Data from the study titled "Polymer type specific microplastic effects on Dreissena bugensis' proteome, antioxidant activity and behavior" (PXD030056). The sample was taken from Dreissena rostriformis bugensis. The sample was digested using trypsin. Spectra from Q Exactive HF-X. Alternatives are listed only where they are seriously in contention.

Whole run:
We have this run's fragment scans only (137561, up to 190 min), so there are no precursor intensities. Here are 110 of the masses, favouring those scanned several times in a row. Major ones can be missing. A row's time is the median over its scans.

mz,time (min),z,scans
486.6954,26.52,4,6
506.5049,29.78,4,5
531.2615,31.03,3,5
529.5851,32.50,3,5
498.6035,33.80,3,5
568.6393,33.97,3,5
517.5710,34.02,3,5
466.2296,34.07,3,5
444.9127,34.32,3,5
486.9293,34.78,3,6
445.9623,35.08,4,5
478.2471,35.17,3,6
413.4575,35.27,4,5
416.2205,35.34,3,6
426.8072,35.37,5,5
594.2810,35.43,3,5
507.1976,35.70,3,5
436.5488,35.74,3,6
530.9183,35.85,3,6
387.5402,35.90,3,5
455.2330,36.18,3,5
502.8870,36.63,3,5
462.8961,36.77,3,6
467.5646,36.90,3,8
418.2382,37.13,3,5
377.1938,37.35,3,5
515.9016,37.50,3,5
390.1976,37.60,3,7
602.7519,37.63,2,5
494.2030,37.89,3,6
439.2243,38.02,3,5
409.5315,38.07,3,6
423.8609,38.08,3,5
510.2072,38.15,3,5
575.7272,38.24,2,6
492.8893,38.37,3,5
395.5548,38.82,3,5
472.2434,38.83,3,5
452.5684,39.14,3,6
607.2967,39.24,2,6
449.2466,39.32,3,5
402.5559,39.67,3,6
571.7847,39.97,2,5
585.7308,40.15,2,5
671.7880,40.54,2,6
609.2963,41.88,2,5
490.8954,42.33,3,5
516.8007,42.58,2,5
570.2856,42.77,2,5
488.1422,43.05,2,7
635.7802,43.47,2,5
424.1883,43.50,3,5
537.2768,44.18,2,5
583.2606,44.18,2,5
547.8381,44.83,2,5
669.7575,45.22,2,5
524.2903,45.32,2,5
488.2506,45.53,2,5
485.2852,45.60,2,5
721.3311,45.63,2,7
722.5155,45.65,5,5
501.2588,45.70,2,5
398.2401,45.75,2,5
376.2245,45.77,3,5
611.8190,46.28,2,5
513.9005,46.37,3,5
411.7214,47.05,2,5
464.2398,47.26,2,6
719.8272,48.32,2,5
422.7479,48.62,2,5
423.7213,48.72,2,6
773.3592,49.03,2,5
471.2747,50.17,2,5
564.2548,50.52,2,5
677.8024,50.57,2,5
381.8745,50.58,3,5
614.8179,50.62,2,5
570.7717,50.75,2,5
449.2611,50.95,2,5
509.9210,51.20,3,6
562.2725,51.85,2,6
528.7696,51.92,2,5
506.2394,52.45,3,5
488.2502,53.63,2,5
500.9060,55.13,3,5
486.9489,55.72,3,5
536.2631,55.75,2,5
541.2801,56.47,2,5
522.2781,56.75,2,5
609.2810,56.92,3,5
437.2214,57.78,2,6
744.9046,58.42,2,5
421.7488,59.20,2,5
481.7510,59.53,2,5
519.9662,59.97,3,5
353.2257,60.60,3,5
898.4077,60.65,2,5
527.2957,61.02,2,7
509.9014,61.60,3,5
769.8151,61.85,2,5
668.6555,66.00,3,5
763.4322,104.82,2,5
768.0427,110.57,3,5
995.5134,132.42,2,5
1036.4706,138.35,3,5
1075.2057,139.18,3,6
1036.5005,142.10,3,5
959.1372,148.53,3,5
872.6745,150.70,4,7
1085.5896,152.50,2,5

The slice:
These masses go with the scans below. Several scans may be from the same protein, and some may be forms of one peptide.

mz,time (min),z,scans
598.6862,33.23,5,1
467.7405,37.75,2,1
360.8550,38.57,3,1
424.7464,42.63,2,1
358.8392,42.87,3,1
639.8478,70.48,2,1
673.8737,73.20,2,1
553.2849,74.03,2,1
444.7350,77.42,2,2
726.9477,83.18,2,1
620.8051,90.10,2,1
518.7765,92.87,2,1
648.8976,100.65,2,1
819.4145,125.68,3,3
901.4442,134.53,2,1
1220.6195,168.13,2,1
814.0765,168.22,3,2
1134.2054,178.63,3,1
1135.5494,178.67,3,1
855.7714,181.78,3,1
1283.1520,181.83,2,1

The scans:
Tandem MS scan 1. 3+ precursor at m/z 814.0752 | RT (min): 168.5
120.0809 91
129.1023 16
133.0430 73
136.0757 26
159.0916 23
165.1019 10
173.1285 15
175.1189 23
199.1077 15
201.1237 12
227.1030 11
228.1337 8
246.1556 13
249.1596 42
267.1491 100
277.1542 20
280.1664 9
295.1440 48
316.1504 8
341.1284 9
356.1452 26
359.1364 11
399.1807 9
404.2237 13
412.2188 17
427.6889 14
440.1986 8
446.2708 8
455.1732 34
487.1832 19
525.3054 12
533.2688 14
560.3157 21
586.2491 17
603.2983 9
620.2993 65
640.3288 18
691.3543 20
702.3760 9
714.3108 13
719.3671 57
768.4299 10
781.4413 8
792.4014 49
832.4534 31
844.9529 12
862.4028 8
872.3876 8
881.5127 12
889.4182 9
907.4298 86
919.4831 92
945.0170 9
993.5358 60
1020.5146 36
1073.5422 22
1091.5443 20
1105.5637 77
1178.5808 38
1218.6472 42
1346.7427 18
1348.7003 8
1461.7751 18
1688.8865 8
Fragment assignments: 120.0809 immonium F, 133.0430 immonium C(cam), 159.0916 immonium W, 173.1285 internal TV-CO, 175.1189 y1, 199.1077 internal PT, 201.1237 internal TV, 228.1337 internal NL, 267.1491 a2, 295.1440 b2, 316.1504 internal VSE, 341.1284 internal C(+57.02)PT-H2O, 359.1364 internal C(+57.02)PT, 404.2237 y3, 412.2188 internal PTVN, 455.1732 b3, 525.3054 internal PTVNL, 533.2688 y4, 620.2993 y5, 640.3288 internal PTVNLD, 719.3671 y6, 832.4534 y7, 844.9529 y14(2+), 919.4831 y8, 945.0170 y16(2+), 993.5358 y17(2+), 1073.5422 y18(2+), 1105.5637 y9, 1218.6472 y10, 1346.7427 y11, 1461.7751 y12, 1688.8865 y14
Peptide: FFC(+57.02)PTVNLDKLWSLVSEQTR, 0.90
From: Large ribosomal subunit protein uL15 (DPMN_008500, A0A9D4RZA9, Dreissena polymorpha)

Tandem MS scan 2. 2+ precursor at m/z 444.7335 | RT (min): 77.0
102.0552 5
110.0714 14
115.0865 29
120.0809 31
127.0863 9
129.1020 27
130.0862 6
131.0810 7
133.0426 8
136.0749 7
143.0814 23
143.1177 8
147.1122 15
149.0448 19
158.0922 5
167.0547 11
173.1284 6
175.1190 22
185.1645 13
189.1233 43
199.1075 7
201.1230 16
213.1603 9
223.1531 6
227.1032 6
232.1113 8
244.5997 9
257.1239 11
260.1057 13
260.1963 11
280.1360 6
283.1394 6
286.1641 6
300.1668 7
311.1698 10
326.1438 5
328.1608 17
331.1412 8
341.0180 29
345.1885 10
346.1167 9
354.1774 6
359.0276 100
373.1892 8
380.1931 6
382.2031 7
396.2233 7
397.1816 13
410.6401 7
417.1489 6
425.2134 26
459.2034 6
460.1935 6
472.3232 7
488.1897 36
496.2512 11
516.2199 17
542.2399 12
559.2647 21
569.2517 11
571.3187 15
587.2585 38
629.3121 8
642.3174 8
Fragment assignments: 115.0865 a2, 133.0426 immonium C(cam), 143.0814 b2, 189.1233 y2, 257.1239 b4, 300.1668 a5, 328.1608 b5, 331.1412 internal AC(+57.02)V, 346.1167 internal GGAC(+57.02), 373.1892 internal C(+57.02)VL, 460.1935 a6, 488.1897 b6, 559.2647 a7, 569.2517 b7-H2O, 587.2585 b7
Peptide: AAGGAC(+57.02)VLVA, 0.99
From: Large ribosomal subunit protein uL15 (DPMN_008500, A0A9D4RZA9, Dreissena polymorpha)

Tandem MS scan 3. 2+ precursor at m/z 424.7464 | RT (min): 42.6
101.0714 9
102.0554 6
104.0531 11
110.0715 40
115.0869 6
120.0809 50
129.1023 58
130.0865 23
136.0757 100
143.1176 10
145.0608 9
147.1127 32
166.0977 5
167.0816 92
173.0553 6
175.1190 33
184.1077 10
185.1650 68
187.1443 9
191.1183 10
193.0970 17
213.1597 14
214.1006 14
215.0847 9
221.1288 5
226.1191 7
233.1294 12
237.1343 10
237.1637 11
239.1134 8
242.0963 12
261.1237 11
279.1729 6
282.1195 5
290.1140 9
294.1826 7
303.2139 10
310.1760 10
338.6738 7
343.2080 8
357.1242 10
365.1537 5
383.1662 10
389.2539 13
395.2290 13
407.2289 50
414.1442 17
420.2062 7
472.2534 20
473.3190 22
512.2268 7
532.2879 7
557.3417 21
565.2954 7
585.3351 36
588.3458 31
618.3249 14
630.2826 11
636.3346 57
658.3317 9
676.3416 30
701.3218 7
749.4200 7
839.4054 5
Fragment assignments: 129.1023 y1-H2O, 130.0865 y1-NH3, 136.0757 immonium Y, 147.1127 y1, 185.1650 a2, 213.1597 b2, 310.1760 y2, 407.2289 y3, 565.2954 y5, 618.3249 y6-H2O, 636.3346 y6, 749.4200 y7
Peptide: VIAGTPYK, 0.99
From: proton-translocating NAD(P)(+) transhydrogenase (DPMN_021025, A0A9D4NLI1, Dreissena polymorpha)

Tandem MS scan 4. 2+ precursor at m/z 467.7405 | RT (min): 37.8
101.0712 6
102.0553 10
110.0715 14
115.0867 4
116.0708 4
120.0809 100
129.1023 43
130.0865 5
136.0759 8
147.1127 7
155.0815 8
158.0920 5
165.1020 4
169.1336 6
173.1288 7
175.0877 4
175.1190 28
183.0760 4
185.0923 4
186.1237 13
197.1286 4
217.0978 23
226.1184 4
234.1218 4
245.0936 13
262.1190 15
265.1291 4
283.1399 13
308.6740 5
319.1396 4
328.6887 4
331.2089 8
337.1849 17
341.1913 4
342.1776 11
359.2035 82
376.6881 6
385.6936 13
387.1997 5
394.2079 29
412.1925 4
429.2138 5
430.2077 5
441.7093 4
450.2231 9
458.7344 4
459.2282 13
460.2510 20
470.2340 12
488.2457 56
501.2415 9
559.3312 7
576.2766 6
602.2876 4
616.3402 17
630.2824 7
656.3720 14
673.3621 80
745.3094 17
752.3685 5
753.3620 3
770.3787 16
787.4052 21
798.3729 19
Fragment assignments: 120.0809 immonium F, 158.0920 y1-NH3, 169.1336 internal VP-CO, 175.1190 y1, 185.0923 internal PS, 197.1286 internal VP, 234.1218 a3, 262.1190 b3, 308.6740 y6(2+), 319.1396 b4, 337.1849 y7(2+), 341.1913 y3-H2O, 342.1776 y3-NH3, 359.2035 y3, 458.7344 prec-H2O(2+), 459.2282 prec-NH3(2+), 576.2766 b7, 616.3402 y6, 673.3621 y7
Peptide: GGFGTGVPSR, 0.45
From: Uncharacterized protein (DPMN_018206, A0A9D4NIB0, Dreissena polymorpha), if the peptide is right

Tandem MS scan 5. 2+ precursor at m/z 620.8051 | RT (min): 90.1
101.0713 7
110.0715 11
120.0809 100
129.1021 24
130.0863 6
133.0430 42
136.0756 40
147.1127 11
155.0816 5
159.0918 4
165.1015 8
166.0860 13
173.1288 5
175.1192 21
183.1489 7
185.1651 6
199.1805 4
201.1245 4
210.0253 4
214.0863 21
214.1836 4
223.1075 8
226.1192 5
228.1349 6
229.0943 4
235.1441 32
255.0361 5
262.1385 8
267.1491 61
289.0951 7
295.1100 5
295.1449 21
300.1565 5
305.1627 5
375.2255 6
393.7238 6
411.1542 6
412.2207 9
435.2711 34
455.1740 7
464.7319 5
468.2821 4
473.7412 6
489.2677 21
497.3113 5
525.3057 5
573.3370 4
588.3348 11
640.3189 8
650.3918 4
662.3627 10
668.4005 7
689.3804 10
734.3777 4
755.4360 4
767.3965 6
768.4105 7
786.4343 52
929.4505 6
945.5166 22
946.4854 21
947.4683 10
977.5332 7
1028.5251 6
Against scan 1, this peptide measures about 1199.61 Da lighter. Shared peaks include that scan's b2 and b3. Moved by the same mass, divided by the ion's charge: scan 1's y14 to 489.2677 (y4 here), y17(2+) to 393.7238 (y7(2+) here), y18(2+) to 473.7412 (y8(2+) here).
Fragment assignments: 120.0809 immonium F, 129.1021 y1-H2O, 130.0863 y1-NH3, 133.0430 immonium C(cam), 147.1127 y1, 173.1288 internal TV-CO, 201.1245 internal TV, 228.1349 internal NL, 262.1385 y2, 267.1491 a2, 295.1449 b2, 375.2255 y3, 393.7238 y7(2+), 412.2207 internal PTVN, 455.1740 b3, 464.7319 y8-H2O(2+), 473.7412 y8(2+), 489.2677 y4, 525.3057 internal PTVNL, 588.3348 y5, 689.3804 y6, 768.4105 y7-H2O, 786.4343 y7, 929.4505 y8-NH3
Peptide: FFC(+57.02)PTVNLDK, 0.99
From: Large ribosomal subunit protein uL15 (DPMN_008500, A0A9D4RZA9, Dreissena polymorpha)

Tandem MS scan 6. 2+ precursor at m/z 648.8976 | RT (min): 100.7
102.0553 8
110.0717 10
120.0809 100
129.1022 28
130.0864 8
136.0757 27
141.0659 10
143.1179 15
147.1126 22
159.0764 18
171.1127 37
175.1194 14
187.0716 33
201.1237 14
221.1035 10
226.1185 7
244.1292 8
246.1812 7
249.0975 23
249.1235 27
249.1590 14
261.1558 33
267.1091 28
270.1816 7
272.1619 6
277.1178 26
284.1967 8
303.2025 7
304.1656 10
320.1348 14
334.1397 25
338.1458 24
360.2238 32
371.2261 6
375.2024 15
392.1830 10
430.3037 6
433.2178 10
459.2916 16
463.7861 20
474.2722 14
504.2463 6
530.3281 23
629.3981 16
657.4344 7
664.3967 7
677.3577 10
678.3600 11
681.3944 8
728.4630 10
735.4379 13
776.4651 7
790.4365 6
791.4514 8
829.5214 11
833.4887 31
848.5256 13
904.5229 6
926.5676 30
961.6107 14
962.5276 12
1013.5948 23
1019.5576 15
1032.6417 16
Fragment assignments: 129.1022 y1-H2O, 130.0864 y1-NH3, 143.1179 a2, 147.1126 y1, 171.1127 b2, 246.1812 y2, 284.1967 b3, 371.2261 b4, 430.3037 y4, 463.7861 y9(2+), 657.4344 y6, 728.4630 y7, 829.5214 y8, 926.5676 y9, 1013.5948 y10
Peptide: VAISPTAVQALVK, 0.99
From: proton-translocating NAD(P)(+) transhydrogenase (DPMN_021025, A0A9D4NLI1, Dreissena polymorpha)
Apparently also in the isolation window: GEFEGFVAVVNK/2 at m/z 648.33, with 187.0716 b2, 261.1558 y2, 334.1397 b3, 360.2238 y3, 459.2916 y4, 530.3281 y5, 629.3981 y6, 776.4651 y7, 833.4887 y8, 962.5276 y9

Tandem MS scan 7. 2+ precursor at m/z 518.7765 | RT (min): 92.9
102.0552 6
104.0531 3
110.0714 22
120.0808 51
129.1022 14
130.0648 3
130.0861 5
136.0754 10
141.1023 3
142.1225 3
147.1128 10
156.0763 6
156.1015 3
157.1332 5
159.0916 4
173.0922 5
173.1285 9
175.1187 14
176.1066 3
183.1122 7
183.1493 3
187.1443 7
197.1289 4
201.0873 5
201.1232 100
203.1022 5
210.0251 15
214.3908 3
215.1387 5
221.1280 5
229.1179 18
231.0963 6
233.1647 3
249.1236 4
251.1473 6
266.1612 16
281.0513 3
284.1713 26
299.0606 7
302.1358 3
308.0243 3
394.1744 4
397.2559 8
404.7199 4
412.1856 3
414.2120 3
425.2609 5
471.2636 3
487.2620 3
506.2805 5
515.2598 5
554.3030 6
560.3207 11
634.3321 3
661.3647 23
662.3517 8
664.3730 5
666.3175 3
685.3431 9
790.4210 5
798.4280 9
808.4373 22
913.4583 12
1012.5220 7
Fragment assignments: 110.0714 immonium H, 120.0808 immonium F, 129.1022 y1-H2O, 130.0861 y1-NH3, 136.0754 immonium Y, 147.1128 y1, 201.1232 a2, 221.1280 internal FT-CO, 229.1179 b2, 249.1236 internal FT, 266.1612 y2-H2O, 284.1713 y2, 394.1744 internal FTY-H2O, 397.2559 y3, 404.7199 y6(2+), 412.1856 internal FTY, 414.2120 internal YLH, 515.2598 internal TYLH, 560.3207 y4, 661.3647 y5, 790.4210 y6-H2O, 808.4373 y6
Peptide: DLFTYLHK, 0.95
From: Fe2OG dioxygenase domain-containing protein (DPMN_085957, A0A9D4BKS0, Dreissena polymorpha)

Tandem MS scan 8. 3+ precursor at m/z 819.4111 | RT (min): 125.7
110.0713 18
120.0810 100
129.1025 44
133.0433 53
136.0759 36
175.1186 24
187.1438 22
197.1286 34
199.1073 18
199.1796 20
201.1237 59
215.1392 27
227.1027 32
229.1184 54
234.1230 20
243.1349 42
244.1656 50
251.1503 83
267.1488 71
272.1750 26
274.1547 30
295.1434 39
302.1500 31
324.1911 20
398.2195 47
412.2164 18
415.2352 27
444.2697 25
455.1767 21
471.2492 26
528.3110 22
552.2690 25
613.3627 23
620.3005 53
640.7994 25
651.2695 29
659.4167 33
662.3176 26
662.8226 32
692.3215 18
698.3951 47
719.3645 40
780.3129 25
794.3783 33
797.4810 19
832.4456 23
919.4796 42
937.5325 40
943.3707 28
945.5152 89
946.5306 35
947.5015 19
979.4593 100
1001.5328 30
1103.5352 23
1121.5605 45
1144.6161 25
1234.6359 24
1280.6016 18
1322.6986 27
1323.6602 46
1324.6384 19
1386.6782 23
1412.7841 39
Compared with scan 1, this peptide measures about 16.01 Da heavier. Shared peaks include that scan's b2, b3, y1, y5, y6, y7 and y8. Shifted by that mass, divided by the ion's charge: scan 1's y9 to 1121.5605, y10 to 1234.6359, y17(2+) to 1001.5328.
Fragment assignments: 120.0810 immonium F, 133.0433 immonium C(cam), 175.1186 y1, 267.1488 a2, 295.1434 b2, 412.2164 internal PTVN, 455.1767 b3, 552.2690 y9-H2O(2+), 620.3005 y5, 719.3645 y6, 832.4456 y7, 919.4796 y8, 979.4593 b8, 1001.5328 y17(2+), 1103.5352 y9-H2O, 1121.5605 y9, 1234.6359 y10
Peptide: FFC(+57.02)PTVNLDKLW(+15.99)SLVSEQTR, 0.90
From: Large ribosomal subunit protein uL15 (DPMN_008500, A0A9D4RZA9, Dreissena polymorpha)

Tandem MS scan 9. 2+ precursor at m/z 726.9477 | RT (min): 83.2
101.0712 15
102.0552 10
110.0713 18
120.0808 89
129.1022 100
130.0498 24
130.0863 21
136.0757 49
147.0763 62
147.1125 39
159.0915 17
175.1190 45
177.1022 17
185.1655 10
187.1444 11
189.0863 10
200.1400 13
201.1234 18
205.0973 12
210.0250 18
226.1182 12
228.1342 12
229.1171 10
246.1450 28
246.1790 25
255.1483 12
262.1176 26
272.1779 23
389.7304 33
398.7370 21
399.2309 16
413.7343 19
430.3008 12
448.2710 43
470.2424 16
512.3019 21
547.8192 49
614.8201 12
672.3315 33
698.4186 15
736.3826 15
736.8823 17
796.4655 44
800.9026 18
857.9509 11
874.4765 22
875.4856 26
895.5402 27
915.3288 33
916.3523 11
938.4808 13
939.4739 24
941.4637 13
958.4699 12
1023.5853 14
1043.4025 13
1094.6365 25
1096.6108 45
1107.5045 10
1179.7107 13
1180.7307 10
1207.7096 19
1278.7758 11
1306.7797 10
Compared with scan 6, the neutral mass is about 156.10 Da heavier. Recurring here: scan 6's y1, y2 and y4.
Fragment assignments: 101.0712 immonium Q, 129.1022 y1-H2O, 130.0863 y1-NH3, 147.1125 y1, 246.1790 y2, 389.7304 b8-H2O(2+), 398.7370 b8(2+), 430.3008 y4, 448.2710 b9(2+), 512.3019 b10(2+), 547.8192 b11(2+), 796.4655 b8, 895.5402 b9, 1023.5853 b10, 1094.6365 b11, 1179.7107 y12-H2O, 1207.7096 b12, 1278.7758 y13-H2O, 1306.7797 b13
Peptide: RVAISPTAVQALVK, 0.90
From: proton-translocating NAD(P)(+) transhydrogenase (DPMN_021025, A0A9D4NLI1, Dreissena polymorpha)

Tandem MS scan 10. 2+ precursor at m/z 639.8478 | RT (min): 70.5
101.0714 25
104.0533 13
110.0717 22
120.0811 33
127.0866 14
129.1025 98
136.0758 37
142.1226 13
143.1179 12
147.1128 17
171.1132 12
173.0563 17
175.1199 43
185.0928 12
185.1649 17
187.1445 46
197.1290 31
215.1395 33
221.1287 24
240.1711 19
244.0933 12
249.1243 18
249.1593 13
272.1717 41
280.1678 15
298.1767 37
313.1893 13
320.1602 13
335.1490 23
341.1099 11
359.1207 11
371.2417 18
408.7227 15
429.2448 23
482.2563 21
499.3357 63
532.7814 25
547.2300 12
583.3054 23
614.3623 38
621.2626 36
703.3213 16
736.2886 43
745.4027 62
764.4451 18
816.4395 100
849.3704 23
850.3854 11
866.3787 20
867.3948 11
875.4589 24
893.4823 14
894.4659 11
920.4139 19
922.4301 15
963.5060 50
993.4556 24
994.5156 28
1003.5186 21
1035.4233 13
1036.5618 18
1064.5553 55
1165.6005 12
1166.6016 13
Fragment assignments: 104.0533 immonium M, 120.0811 immonium F, 175.1199 y1, 187.1445 a2, 197.1290 b2-H2O, 215.1395 b2, 221.1287 internal TF-CO, 249.1243 internal TF, 272.1717 y2, 298.1767 b3-H2O, 320.1602 internal TFA, 371.2417 y3, 408.7227 y7(2+), 482.2563 y8(2+), 499.3357 y4, 532.7814 y9(2+), 583.3054 y10(2+), 614.3623 y5, 745.4027 y6, 816.4395 y7, 963.5060 y8, 1064.5553 y9, 1165.6005 y10, 1166.6016 y10 13C
Peptide: LTTFAMDKVPR, 0.99
From: proton-translocating NAD(P)(+) transhydrogenase (DPMN_021025, A0A9D4NLI1, Dreissena polymorpha)

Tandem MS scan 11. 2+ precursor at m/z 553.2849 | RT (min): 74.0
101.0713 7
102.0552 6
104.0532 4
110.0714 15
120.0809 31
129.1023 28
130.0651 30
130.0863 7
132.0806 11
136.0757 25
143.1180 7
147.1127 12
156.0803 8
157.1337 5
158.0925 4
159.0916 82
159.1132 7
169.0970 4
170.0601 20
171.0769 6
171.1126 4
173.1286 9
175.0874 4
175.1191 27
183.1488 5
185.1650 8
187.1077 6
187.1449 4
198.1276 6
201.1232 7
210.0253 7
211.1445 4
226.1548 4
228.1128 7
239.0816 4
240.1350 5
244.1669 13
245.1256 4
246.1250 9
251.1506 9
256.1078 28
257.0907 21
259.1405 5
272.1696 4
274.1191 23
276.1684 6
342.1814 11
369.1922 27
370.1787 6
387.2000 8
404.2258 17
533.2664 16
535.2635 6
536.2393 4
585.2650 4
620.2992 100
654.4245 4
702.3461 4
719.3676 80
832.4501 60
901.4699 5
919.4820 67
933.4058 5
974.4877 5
Against scan 1, this peptide measures about 1334.65 Da lighter. Shared peaks include that scan's y1, y3, y4, y5, y6, y7 and y8.
Fragment assignments: 101.0713 immonium Q, 102.0552 immonium E, 158.0925 y1-NH3, 159.0916 immonium W, 159.1132 internal VS-CO, 169.0970 internal VS-H2O, 173.1286 internal SL-CO, 175.1191 y1, 187.1077 internal VS, 201.1232 internal SL, 246.1250 a2, 256.1078 b2-H2O, 259.1405 y2-NH3, 274.1191 b2, 276.1684 y2, 369.1922 b3-H2O, 387.2000 b3, 404.2258 y3, 533.2664 y4, 620.2992 y5, 702.3461 b6, 719.3676 y6, 832.4501 y7, 901.4699 y8-H2O, 919.4820 y8
Peptide: WSLVSEQTR, 0.99
From: Large ribosomal subunit protein uL15 (DPMN_008500, A0A9D4RZA9, Dreissena polymorpha)

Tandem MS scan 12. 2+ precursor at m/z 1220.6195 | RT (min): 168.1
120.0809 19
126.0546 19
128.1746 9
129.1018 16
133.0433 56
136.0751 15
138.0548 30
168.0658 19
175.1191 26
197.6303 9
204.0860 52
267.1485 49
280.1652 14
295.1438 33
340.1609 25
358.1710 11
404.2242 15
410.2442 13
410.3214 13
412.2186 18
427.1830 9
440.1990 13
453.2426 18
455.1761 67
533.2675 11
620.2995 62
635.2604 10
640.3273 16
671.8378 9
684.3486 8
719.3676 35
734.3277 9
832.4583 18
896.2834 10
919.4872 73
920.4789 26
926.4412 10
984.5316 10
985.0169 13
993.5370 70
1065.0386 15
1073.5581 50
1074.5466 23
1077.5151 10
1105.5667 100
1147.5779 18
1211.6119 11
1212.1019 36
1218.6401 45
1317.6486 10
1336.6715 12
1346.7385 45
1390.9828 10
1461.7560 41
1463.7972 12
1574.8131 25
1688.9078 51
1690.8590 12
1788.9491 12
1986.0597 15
The same neutral mass as scan 1, in a different charge state and at about the same time. Recurring here: scan 1's y8, y9, y10, y11, y12, y14, y17(2+) and y18(2+).
Fragment assignments: 120.0809 immonium F, 133.0433 immonium C(cam), 175.1191 y1, 267.1485 a2, 295.1438 b2, 404.2242 y3, 412.2186 internal PTVN, 427.1830 a3, 455.1761 b3, 533.2675 y4, 620.2995 y5, 635.2604 b5-H2O, 640.3273 internal PTVNLD, 719.3676 y6, 734.3277 b6-H2O, 832.4583 y7, 919.4872 y8, 984.5316 y17-H2O(2+), 985.0169 y17-NH3(2+), 993.5370 y17(2+), 1065.0386 y18-NH3(2+), 1073.5581 y18(2+), 1105.5667 y9, 1211.6119 prec-H2O(2+), 1212.1019 prec-NH3(2+), 1218.6401 y10, 1317.6486 b11-H2O, 1346.7385 y11, 1461.7560 y12, 1688.9078 y14, 1986.0597 y17
Peptide: FFC(+57.02)PTVNLDKLWSLVSEQTR, 0.99
From: Large ribosomal subunit protein uL15 (DPMN_008500, A0A9D4RZA9, Dreissena polymorpha)

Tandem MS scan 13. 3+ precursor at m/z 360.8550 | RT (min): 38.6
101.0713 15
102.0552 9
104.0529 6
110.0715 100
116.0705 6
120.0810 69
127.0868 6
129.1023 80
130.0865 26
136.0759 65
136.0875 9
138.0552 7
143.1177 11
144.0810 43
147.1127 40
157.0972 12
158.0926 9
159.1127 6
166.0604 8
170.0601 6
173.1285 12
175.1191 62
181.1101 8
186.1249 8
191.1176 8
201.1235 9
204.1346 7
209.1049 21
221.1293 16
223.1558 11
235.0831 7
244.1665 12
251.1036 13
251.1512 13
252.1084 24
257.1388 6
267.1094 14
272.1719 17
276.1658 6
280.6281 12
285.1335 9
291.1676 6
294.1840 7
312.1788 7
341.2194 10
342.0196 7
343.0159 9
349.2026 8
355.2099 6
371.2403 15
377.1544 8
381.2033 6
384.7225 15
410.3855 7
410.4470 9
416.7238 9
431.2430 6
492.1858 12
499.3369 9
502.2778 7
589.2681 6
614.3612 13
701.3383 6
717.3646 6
Relative to scan 10, this peptide measures about 198.14 Da lighter. The peaks in common include that scan's y1, y2, y3, y4 and y5.
Fragment assignments: 104.0529 immonium M, 120.0810 immonium F, 158.0926 y1-NH3, 175.1191 y1, 186.1249 y3(2+), 221.1293 a2, 272.1719 y2, 349.2026 y6-CH4SO(2+), 371.2403 y3, 381.2033 y6(2+), 384.7225 y7-CH4SO(2+), 416.7238 y7(2+), 499.3369 y4, 614.3612 y5
Peptide: TFAM(+15.99)DKVPR, 0.99
From: proton-translocating NAD(P)(+) transhydrogenase (DPMN_021025, A0A9D4NLI1, Dreissena polymorpha)

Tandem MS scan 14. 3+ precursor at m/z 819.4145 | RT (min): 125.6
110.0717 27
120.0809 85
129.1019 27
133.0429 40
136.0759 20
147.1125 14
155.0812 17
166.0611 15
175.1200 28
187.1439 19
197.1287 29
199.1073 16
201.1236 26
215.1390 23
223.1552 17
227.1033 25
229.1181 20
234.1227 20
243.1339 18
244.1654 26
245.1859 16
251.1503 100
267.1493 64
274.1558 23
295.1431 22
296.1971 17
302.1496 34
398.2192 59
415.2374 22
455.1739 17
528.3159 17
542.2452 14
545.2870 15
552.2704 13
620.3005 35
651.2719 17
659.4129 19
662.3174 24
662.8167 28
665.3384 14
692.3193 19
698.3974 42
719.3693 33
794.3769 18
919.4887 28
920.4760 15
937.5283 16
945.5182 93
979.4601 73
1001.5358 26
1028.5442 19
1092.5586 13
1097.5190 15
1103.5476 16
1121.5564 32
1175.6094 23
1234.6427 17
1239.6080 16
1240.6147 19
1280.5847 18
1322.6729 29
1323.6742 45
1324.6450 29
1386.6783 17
Fragment assignments: 120.0809 immonium F, 133.0429 immonium C(cam), 175.1200 y1, 267.1493 a2, 295.1431 b2, 455.1739 b3, 552.2704 y9-H2O(2+), 620.3005 y5, 719.3693 y6, 919.4887 y8, 979.4601 b8, 1001.5358 y17(2+), 1103.5476 y9-H2O, 1121.5564 y9, 1234.6427 y10
Peptide: FFC(+57.02)PTVNLDKLW(+15.99)SLVSEQTR, 0.40
From: Large ribosomal subunit protein uL15 (DPMN_008500, A0A9D4RZA9, Dreissena polymorpha), if the peptide is right

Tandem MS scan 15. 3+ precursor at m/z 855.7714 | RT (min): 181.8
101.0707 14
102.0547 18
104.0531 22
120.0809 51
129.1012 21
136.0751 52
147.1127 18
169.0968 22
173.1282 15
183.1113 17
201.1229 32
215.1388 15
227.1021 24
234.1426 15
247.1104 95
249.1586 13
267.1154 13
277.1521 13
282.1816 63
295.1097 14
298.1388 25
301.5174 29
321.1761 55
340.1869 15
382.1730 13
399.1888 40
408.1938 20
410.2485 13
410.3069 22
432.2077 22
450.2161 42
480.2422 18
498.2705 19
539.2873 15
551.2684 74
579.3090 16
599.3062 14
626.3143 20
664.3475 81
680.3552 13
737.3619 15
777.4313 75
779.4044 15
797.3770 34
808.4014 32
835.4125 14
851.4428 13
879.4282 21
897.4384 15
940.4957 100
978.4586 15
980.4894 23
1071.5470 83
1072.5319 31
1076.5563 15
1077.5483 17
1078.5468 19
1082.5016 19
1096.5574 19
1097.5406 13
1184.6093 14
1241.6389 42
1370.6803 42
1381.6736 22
Fragment assignments: 101.0707 immonium Q, 102.0547 immonium E, 104.0531 immonium M, 129.1012 y1-H2O, 136.0751 immonium Y, 147.1127 y1, 169.0968 internal PA, 173.1282 a2, 183.1113 b2-H2O, 201.1229 b2, 215.1388 internal LT, 234.1426 y2, 249.1586 internal YL-CO, 267.1154 internal MY-CO, 277.1521 internal YL, 282.1816 b3-H2O, 295.1097 internal MY, 298.1388 internal PAE, 321.1761 y3, 399.1888 internal PAET, 408.1938 internal LMY, 432.2077 y4-H2O, 450.2161 y4, 551.2684 y5, 579.3090 b6-H2O, 626.3143 internal PAETVQ, 664.3475 y6, 680.3552 b7-H2O, 777.4313 y7, 940.4957 y8, 1071.5470 y9, 1078.5468 b11-H2O, 1096.5574 b11, 1184.6093 y10, 1241.6389 y11, 1370.6803 y12, 1381.6736 b14
Peptide: LSVPAETVQNGVEGLMYLLTESSK, 0.99
From: COMM domain-containing protein (DPMN_136317, A0A9D4FZH8, Dreissena polymorpha)

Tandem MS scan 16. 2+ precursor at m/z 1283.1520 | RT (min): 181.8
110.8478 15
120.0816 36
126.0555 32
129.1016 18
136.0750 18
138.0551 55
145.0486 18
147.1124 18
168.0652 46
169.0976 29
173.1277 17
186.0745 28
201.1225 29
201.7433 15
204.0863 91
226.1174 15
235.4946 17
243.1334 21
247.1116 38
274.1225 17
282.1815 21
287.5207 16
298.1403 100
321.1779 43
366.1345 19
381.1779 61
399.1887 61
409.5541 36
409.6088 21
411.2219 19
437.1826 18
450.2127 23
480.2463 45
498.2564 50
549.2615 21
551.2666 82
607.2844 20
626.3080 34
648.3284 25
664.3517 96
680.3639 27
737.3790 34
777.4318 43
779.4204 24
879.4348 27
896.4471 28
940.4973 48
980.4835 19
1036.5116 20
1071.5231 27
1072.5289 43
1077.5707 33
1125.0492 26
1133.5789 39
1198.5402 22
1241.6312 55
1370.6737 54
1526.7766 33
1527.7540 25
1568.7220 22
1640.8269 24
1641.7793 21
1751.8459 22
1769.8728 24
The same neutral mass as scan 15, at another charge and at about the same time. Shared peaks include that scan's y4, y5, y6, y7, y8, y9, y11 and y12.
Fragment assignments: 129.1016 y1-H2O, 136.0750 immonium Y, 147.1124 y1, 173.1277 a2, 201.1225 b2, 282.1815 b3-H2O, 298.1403 internal PAE, 321.1779 y3, 399.1887 internal PAET, 450.2127 y4, 498.2564 internal PAETV, 551.2666 y5, 664.3517 y6, 680.3639 b7-H2O, 777.4318 y7, 779.4204 b8-H2O, 940.4973 y8, 1071.5231 y9, 1125.0492 y21-NH3(2+), 1133.5789 y21(2+), 1241.6312 y11, 1370.6737 y12, 1526.7766 y14, 1640.8269 y15, 1751.8459 y16-NH3
Peptide: LSVPAETVQNGVEGLMYLLTESSK, 0.99
From: COMM domain-containing protein (DPMN_136317, A0A9D4FZH8, Dreissena polymorpha)

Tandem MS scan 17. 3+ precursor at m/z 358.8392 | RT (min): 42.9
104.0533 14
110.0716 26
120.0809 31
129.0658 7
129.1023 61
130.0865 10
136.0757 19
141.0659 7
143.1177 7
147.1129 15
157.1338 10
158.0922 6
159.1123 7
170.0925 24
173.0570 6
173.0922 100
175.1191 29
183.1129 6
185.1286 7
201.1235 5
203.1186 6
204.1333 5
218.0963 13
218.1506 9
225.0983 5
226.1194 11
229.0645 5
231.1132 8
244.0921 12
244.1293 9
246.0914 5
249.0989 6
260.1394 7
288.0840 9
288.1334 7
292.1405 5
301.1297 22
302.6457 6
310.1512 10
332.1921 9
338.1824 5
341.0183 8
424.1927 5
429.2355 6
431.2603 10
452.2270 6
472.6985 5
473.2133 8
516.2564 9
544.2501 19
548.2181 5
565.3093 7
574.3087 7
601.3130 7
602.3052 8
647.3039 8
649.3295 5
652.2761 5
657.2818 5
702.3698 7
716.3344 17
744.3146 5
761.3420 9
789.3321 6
Fragment assignments: 104.0533 immonium M, 110.0716 immonium H, 136.0757 immonium Y, 173.0922 y2, 292.1405 y3-H2O, 310.1512 y3, 424.1927 y7(2+), 472.6985 y8-NH3(2+), 473.2133 y4, 544.2501 internal DKYH, 601.3130 y5, 602.3052 b5, 716.3344 y6
Peptide: INMDKYHPG, 0.99
From: Large ribosomal subunit protein uL15 (DPMN_008500, A0A9D4RZA9, Dreissena polymorpha)

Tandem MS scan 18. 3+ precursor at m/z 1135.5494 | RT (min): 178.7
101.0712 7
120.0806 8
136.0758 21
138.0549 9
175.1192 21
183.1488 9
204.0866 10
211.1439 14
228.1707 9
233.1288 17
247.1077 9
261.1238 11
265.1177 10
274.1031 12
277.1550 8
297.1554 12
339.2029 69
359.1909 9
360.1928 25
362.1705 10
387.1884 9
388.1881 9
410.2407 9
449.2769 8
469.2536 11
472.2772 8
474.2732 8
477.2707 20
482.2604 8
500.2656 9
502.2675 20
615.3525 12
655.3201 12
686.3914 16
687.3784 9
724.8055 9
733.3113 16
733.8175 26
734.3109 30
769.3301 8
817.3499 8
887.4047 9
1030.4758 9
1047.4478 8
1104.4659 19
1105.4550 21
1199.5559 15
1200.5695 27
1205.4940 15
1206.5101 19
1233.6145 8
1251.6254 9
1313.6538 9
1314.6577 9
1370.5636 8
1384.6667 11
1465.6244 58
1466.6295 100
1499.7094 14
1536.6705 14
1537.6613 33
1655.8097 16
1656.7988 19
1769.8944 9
Fragment assignments: 101.0712 immonium Q, 120.0806 immonium F, 136.0758 immonium Y, 175.1192 y1, 247.1077 b2-H2O, 265.1177 b2, 274.1031 internal ASD, 339.2029 internal PLQ, 359.1909 internal VSAT, 360.1928 b3-H2O, 410.2407 internal APLQ, 449.2769 a4, 469.2536 y3, 477.2707 b4, 502.2675 internal PLQY, 615.3525 internal PLQYL, 655.3201 y5, 686.3914 internal PLQYLA, 734.3109 y12(2+), 769.3301 y6-NH3, 817.3499 y14-H2O(2+), 887.4047 y7, 1047.4478 y8, 1104.4659 y9
Peptide: YTIVVSATASDAAPLQYLAP(+15.99)YSGC(+57.02)TMGEFFR at M+2, 0.85; alternatively YTIVVSATASDAAP(+15.99)LQYLAPYSGC(+57.02)TMGEFFR at M+2, 0.05
From: ATPase F1/V1/A1 complex alpha/beta subunit nucleotide-binding domain-containing protein (DPMN_112921, A0A9D4QRC8, Dreissena polymorpha)

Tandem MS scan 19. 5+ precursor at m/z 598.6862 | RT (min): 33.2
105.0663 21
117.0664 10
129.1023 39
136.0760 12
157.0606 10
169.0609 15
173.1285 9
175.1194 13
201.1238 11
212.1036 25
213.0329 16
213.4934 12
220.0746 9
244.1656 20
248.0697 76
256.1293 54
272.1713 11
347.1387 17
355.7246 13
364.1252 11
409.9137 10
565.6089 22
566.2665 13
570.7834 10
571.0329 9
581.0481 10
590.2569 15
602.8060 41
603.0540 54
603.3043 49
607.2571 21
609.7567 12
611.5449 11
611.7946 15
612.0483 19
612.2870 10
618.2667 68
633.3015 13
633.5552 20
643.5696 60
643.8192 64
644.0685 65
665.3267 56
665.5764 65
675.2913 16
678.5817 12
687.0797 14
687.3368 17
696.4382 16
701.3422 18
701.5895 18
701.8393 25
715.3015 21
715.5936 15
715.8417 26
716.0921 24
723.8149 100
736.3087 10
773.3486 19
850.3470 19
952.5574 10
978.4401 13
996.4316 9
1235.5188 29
Fragment assignments: none
Peptide: no reliable match

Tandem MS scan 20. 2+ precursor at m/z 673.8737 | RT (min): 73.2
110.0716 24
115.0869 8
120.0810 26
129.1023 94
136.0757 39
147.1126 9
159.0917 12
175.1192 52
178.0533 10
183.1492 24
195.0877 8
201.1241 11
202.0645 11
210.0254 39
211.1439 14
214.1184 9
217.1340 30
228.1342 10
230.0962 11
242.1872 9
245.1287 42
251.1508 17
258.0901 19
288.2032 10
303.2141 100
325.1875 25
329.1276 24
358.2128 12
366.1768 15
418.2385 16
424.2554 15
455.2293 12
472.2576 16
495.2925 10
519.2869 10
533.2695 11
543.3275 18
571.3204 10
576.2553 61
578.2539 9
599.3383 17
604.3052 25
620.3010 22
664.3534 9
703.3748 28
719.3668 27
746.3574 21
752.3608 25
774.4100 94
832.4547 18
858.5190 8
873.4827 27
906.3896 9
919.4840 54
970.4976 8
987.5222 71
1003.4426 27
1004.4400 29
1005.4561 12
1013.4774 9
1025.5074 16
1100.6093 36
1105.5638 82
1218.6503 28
Relative to scan 11, this peptide measures about 241.18 Da heavier. Shared peaks include that scan's y1, y4, y5, y6, y7 and y8.
Fragment assignments: 159.0917 immonium W, 175.1192 y1, 242.1872 b2, 533.2695 y4, 620.3010 y5, 719.3668 y6, 832.4547 y7, 919.4840 y8, 1105.5638 y9, 1218.6503 y10
Peptide: KLWSLVSEQTR, 0.99
From: Large ribosomal subunit protein uL15 (DPMN_008500, A0A9D4RZA9, Dreissena polymorpha)

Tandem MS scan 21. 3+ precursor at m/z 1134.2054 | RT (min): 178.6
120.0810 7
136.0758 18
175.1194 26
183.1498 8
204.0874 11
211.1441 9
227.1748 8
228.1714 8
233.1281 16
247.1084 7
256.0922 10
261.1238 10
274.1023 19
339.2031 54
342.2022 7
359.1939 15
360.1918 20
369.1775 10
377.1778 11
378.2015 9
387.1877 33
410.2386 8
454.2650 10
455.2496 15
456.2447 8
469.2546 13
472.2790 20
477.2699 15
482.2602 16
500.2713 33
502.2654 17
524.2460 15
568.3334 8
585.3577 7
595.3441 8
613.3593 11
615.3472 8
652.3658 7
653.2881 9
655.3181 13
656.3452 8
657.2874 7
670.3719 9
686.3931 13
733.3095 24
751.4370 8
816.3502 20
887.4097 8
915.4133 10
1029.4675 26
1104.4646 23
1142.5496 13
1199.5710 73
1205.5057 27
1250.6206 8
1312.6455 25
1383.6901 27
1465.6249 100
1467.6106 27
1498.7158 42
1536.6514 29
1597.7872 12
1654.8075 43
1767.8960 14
Fragment assignments: 120.0810 immonium F, 136.0758 immonium Y, 175.1194 y1, 247.1084 b2-H2O, 256.0922 internal ASD-H2O, 274.1023 internal ASD, 339.2031 internal PLQ, 359.1939 internal VSAT, 360.1918 b3-H2O, 378.2015 b3, 410.2386 internal APLQ, 469.2546 y3, 477.2699 b4, 502.2654 internal PLQY, 615.3472 internal PLQYL, 655.3181 y5, 733.3095 y12(2+), 887.4097 y7, 1205.5057 y10, 1250.6206 b13, 1465.6249 y12, 1536.6514 y13
Peptide: YTIVVSATASDAAPLQYLAPYSGC(+71.04)TMGEFFR, 0.40
From: ATPase F1/V1/A1 complex alpha/beta subunit nucleotide-binding domain-containing protein (DPMN_112921, A0A9D4QRC8, Dreissena polymorpha), if the peptide is right

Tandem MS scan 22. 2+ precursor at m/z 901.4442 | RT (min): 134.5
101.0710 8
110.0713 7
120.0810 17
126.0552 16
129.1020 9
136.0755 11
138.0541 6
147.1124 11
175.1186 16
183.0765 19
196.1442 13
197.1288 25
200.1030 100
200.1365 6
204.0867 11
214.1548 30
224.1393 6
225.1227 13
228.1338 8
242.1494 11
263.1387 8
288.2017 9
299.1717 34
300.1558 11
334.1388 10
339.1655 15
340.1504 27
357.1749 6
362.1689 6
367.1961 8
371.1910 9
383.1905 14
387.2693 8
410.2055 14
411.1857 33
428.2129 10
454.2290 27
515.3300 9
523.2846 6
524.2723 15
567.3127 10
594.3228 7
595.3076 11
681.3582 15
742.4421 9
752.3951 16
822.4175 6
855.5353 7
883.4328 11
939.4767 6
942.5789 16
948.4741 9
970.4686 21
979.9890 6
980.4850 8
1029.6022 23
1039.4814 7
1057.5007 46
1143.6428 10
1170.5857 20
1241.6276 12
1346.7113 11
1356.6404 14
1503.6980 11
Fragment assignments: 101.0710 immonium Q, 120.0810 immonium F, 129.1020 y1-H2O, 136.0755 immonium Y, 147.1124 y1, 183.0765 b2-NH3, 200.1030 b2, 228.1338 internal QV, 299.1717 b3, 300.1558 internal DAL, 334.1388 internal FDA, 362.1689 internal VFD, 367.1961 y3, 454.2290 y4, 567.3127 y5, 681.3582 y6, 752.3951 y7, 883.4328 y8, 970.4686 y9, 1039.4814 y10-H2O, 1057.5007 y10, 1170.5857 y11, 1241.6276 y12, 1356.6404 y13, 1503.6980 y14
Peptide: AQVFDALSSMANISGYK, 0.99
From: proton-translocating NAD(P)(+) transhydrogenase (DPMN_021025, A0A9D4NLI1, Dreissena polymorpha)

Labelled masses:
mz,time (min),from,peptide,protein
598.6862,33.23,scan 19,no label,-
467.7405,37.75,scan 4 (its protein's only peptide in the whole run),GGFGTGVPSR (only a guess),"Uncharacterized protein (A0A9D4NIB0), if the peptide is right (rests on one peptide)"
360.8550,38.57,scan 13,TFAM(+15.99)DKVPR,proton-translocating NAD(P)(+) transhydrogenase (A0A9D4NLI1)
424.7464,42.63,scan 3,VIAGTPYK,proton-translocating NAD(P)(+) transhydrogenase (A0A9D4NLI1)
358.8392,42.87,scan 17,INMDKYHPG,Large ribosomal subunit protein uL15 (A0A9D4RZA9)
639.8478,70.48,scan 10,LTTFAMDKVPR,proton-translocating NAD(P)(+) transhydrogenase (A0A9D4NLI1)
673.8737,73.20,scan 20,KLWSLVSEQTR,Large ribosomal subunit protein uL15 (A0A9D4RZA9)
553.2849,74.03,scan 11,WSLVSEQTR,Large ribosomal subunit protein uL15 (A0A9D4RZA9)
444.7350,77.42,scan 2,AAGGAC(+57.02)VLVA,Large ribosomal subunit protein uL15 (A0A9D4RZA9)
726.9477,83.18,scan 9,RVAISPTAVQALVK,proton-translocating NAD(P)(+) transhydrogenase (A0A9D4NLI1)
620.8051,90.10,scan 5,FFC(+57.02)PTVNLDK,Large ribosomal subunit protein uL15 (A0A9D4RZA9)
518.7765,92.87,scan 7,DLFTYLHK,Fe2OG dioxygenase domain-containing protein (A0A9D4BKS0)
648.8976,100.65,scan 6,VAISPTAVQALVK,proton-translocating NAD(P)(+) transhydrogenase (A0A9D4NLI1)
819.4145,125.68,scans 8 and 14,FFC(+57.02)PTVNLDKLW(+15.99)SLVSEQTR,Large ribosomal subunit protein uL15 (A0A9D4RZA9)
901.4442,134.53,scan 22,AQVFDALSSMANISGYK,proton-translocating NAD(P)(+) transhydrogenase (A0A9D4NLI1)
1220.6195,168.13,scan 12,FFC(+57.02)PTVNLDKLWSLVSEQTR,Large ribosomal subunit protein uL15 (A0A9D4RZA9)
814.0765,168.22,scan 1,FFC(+57.02)PTVNLDKLWSLVSEQTR,Large ribosomal subunit protein uL15 (A0A9D4RZA9)
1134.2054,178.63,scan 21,YTIVVSATASDAAPLQYLAPYSGC(+71.04)TMGEFFR (only a guess),"ATPase F1/V1/A1 complex alpha/beta subunit nucleotide-binding domain-containing protein (A0A9D4QRC8), if the peptide is right"
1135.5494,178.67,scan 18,YTIVVSATASDAAPLQYLAP(+15.99)YSGC(+57.02)TMGEFFR at M+2 (site uncertain),ATPase F1/V1/A1 complex alpha/beta subunit nucleotide-binding domain-containing protein (A0A9D4QRC8)
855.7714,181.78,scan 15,LSVPAETVQNGVEGLMYLLTESSK,COMM domain-containing protein (A0A9D4FZH8)
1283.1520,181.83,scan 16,LSVPAETVQNGVEGLMYLLTESSK,COMM domain-containing protein (A0A9D4FZH8)

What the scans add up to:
- Scans 1, 2, 5, 8, 11, 12, 17 and 20: 6 peptides of Large ribosomal subunit protein uL15 (DPMN_008500, A0A9D4RZA9, Dreissena polymorpha). These scans cover residues 43-51, 68-87 and 138-147 of its 147 residues. Scan 14 may belong here too.
- Scans 3, 6, 9, 10, 13 and 22: 6 peptides of proton-translocating NAD(P)(+) transhydrogenase (DPMN_021025, A0A9D4NLI1, Dreissena polymorpha). These scans cover residues 46-53, 69-82, 164-174 and 178-194 of its 214 residues.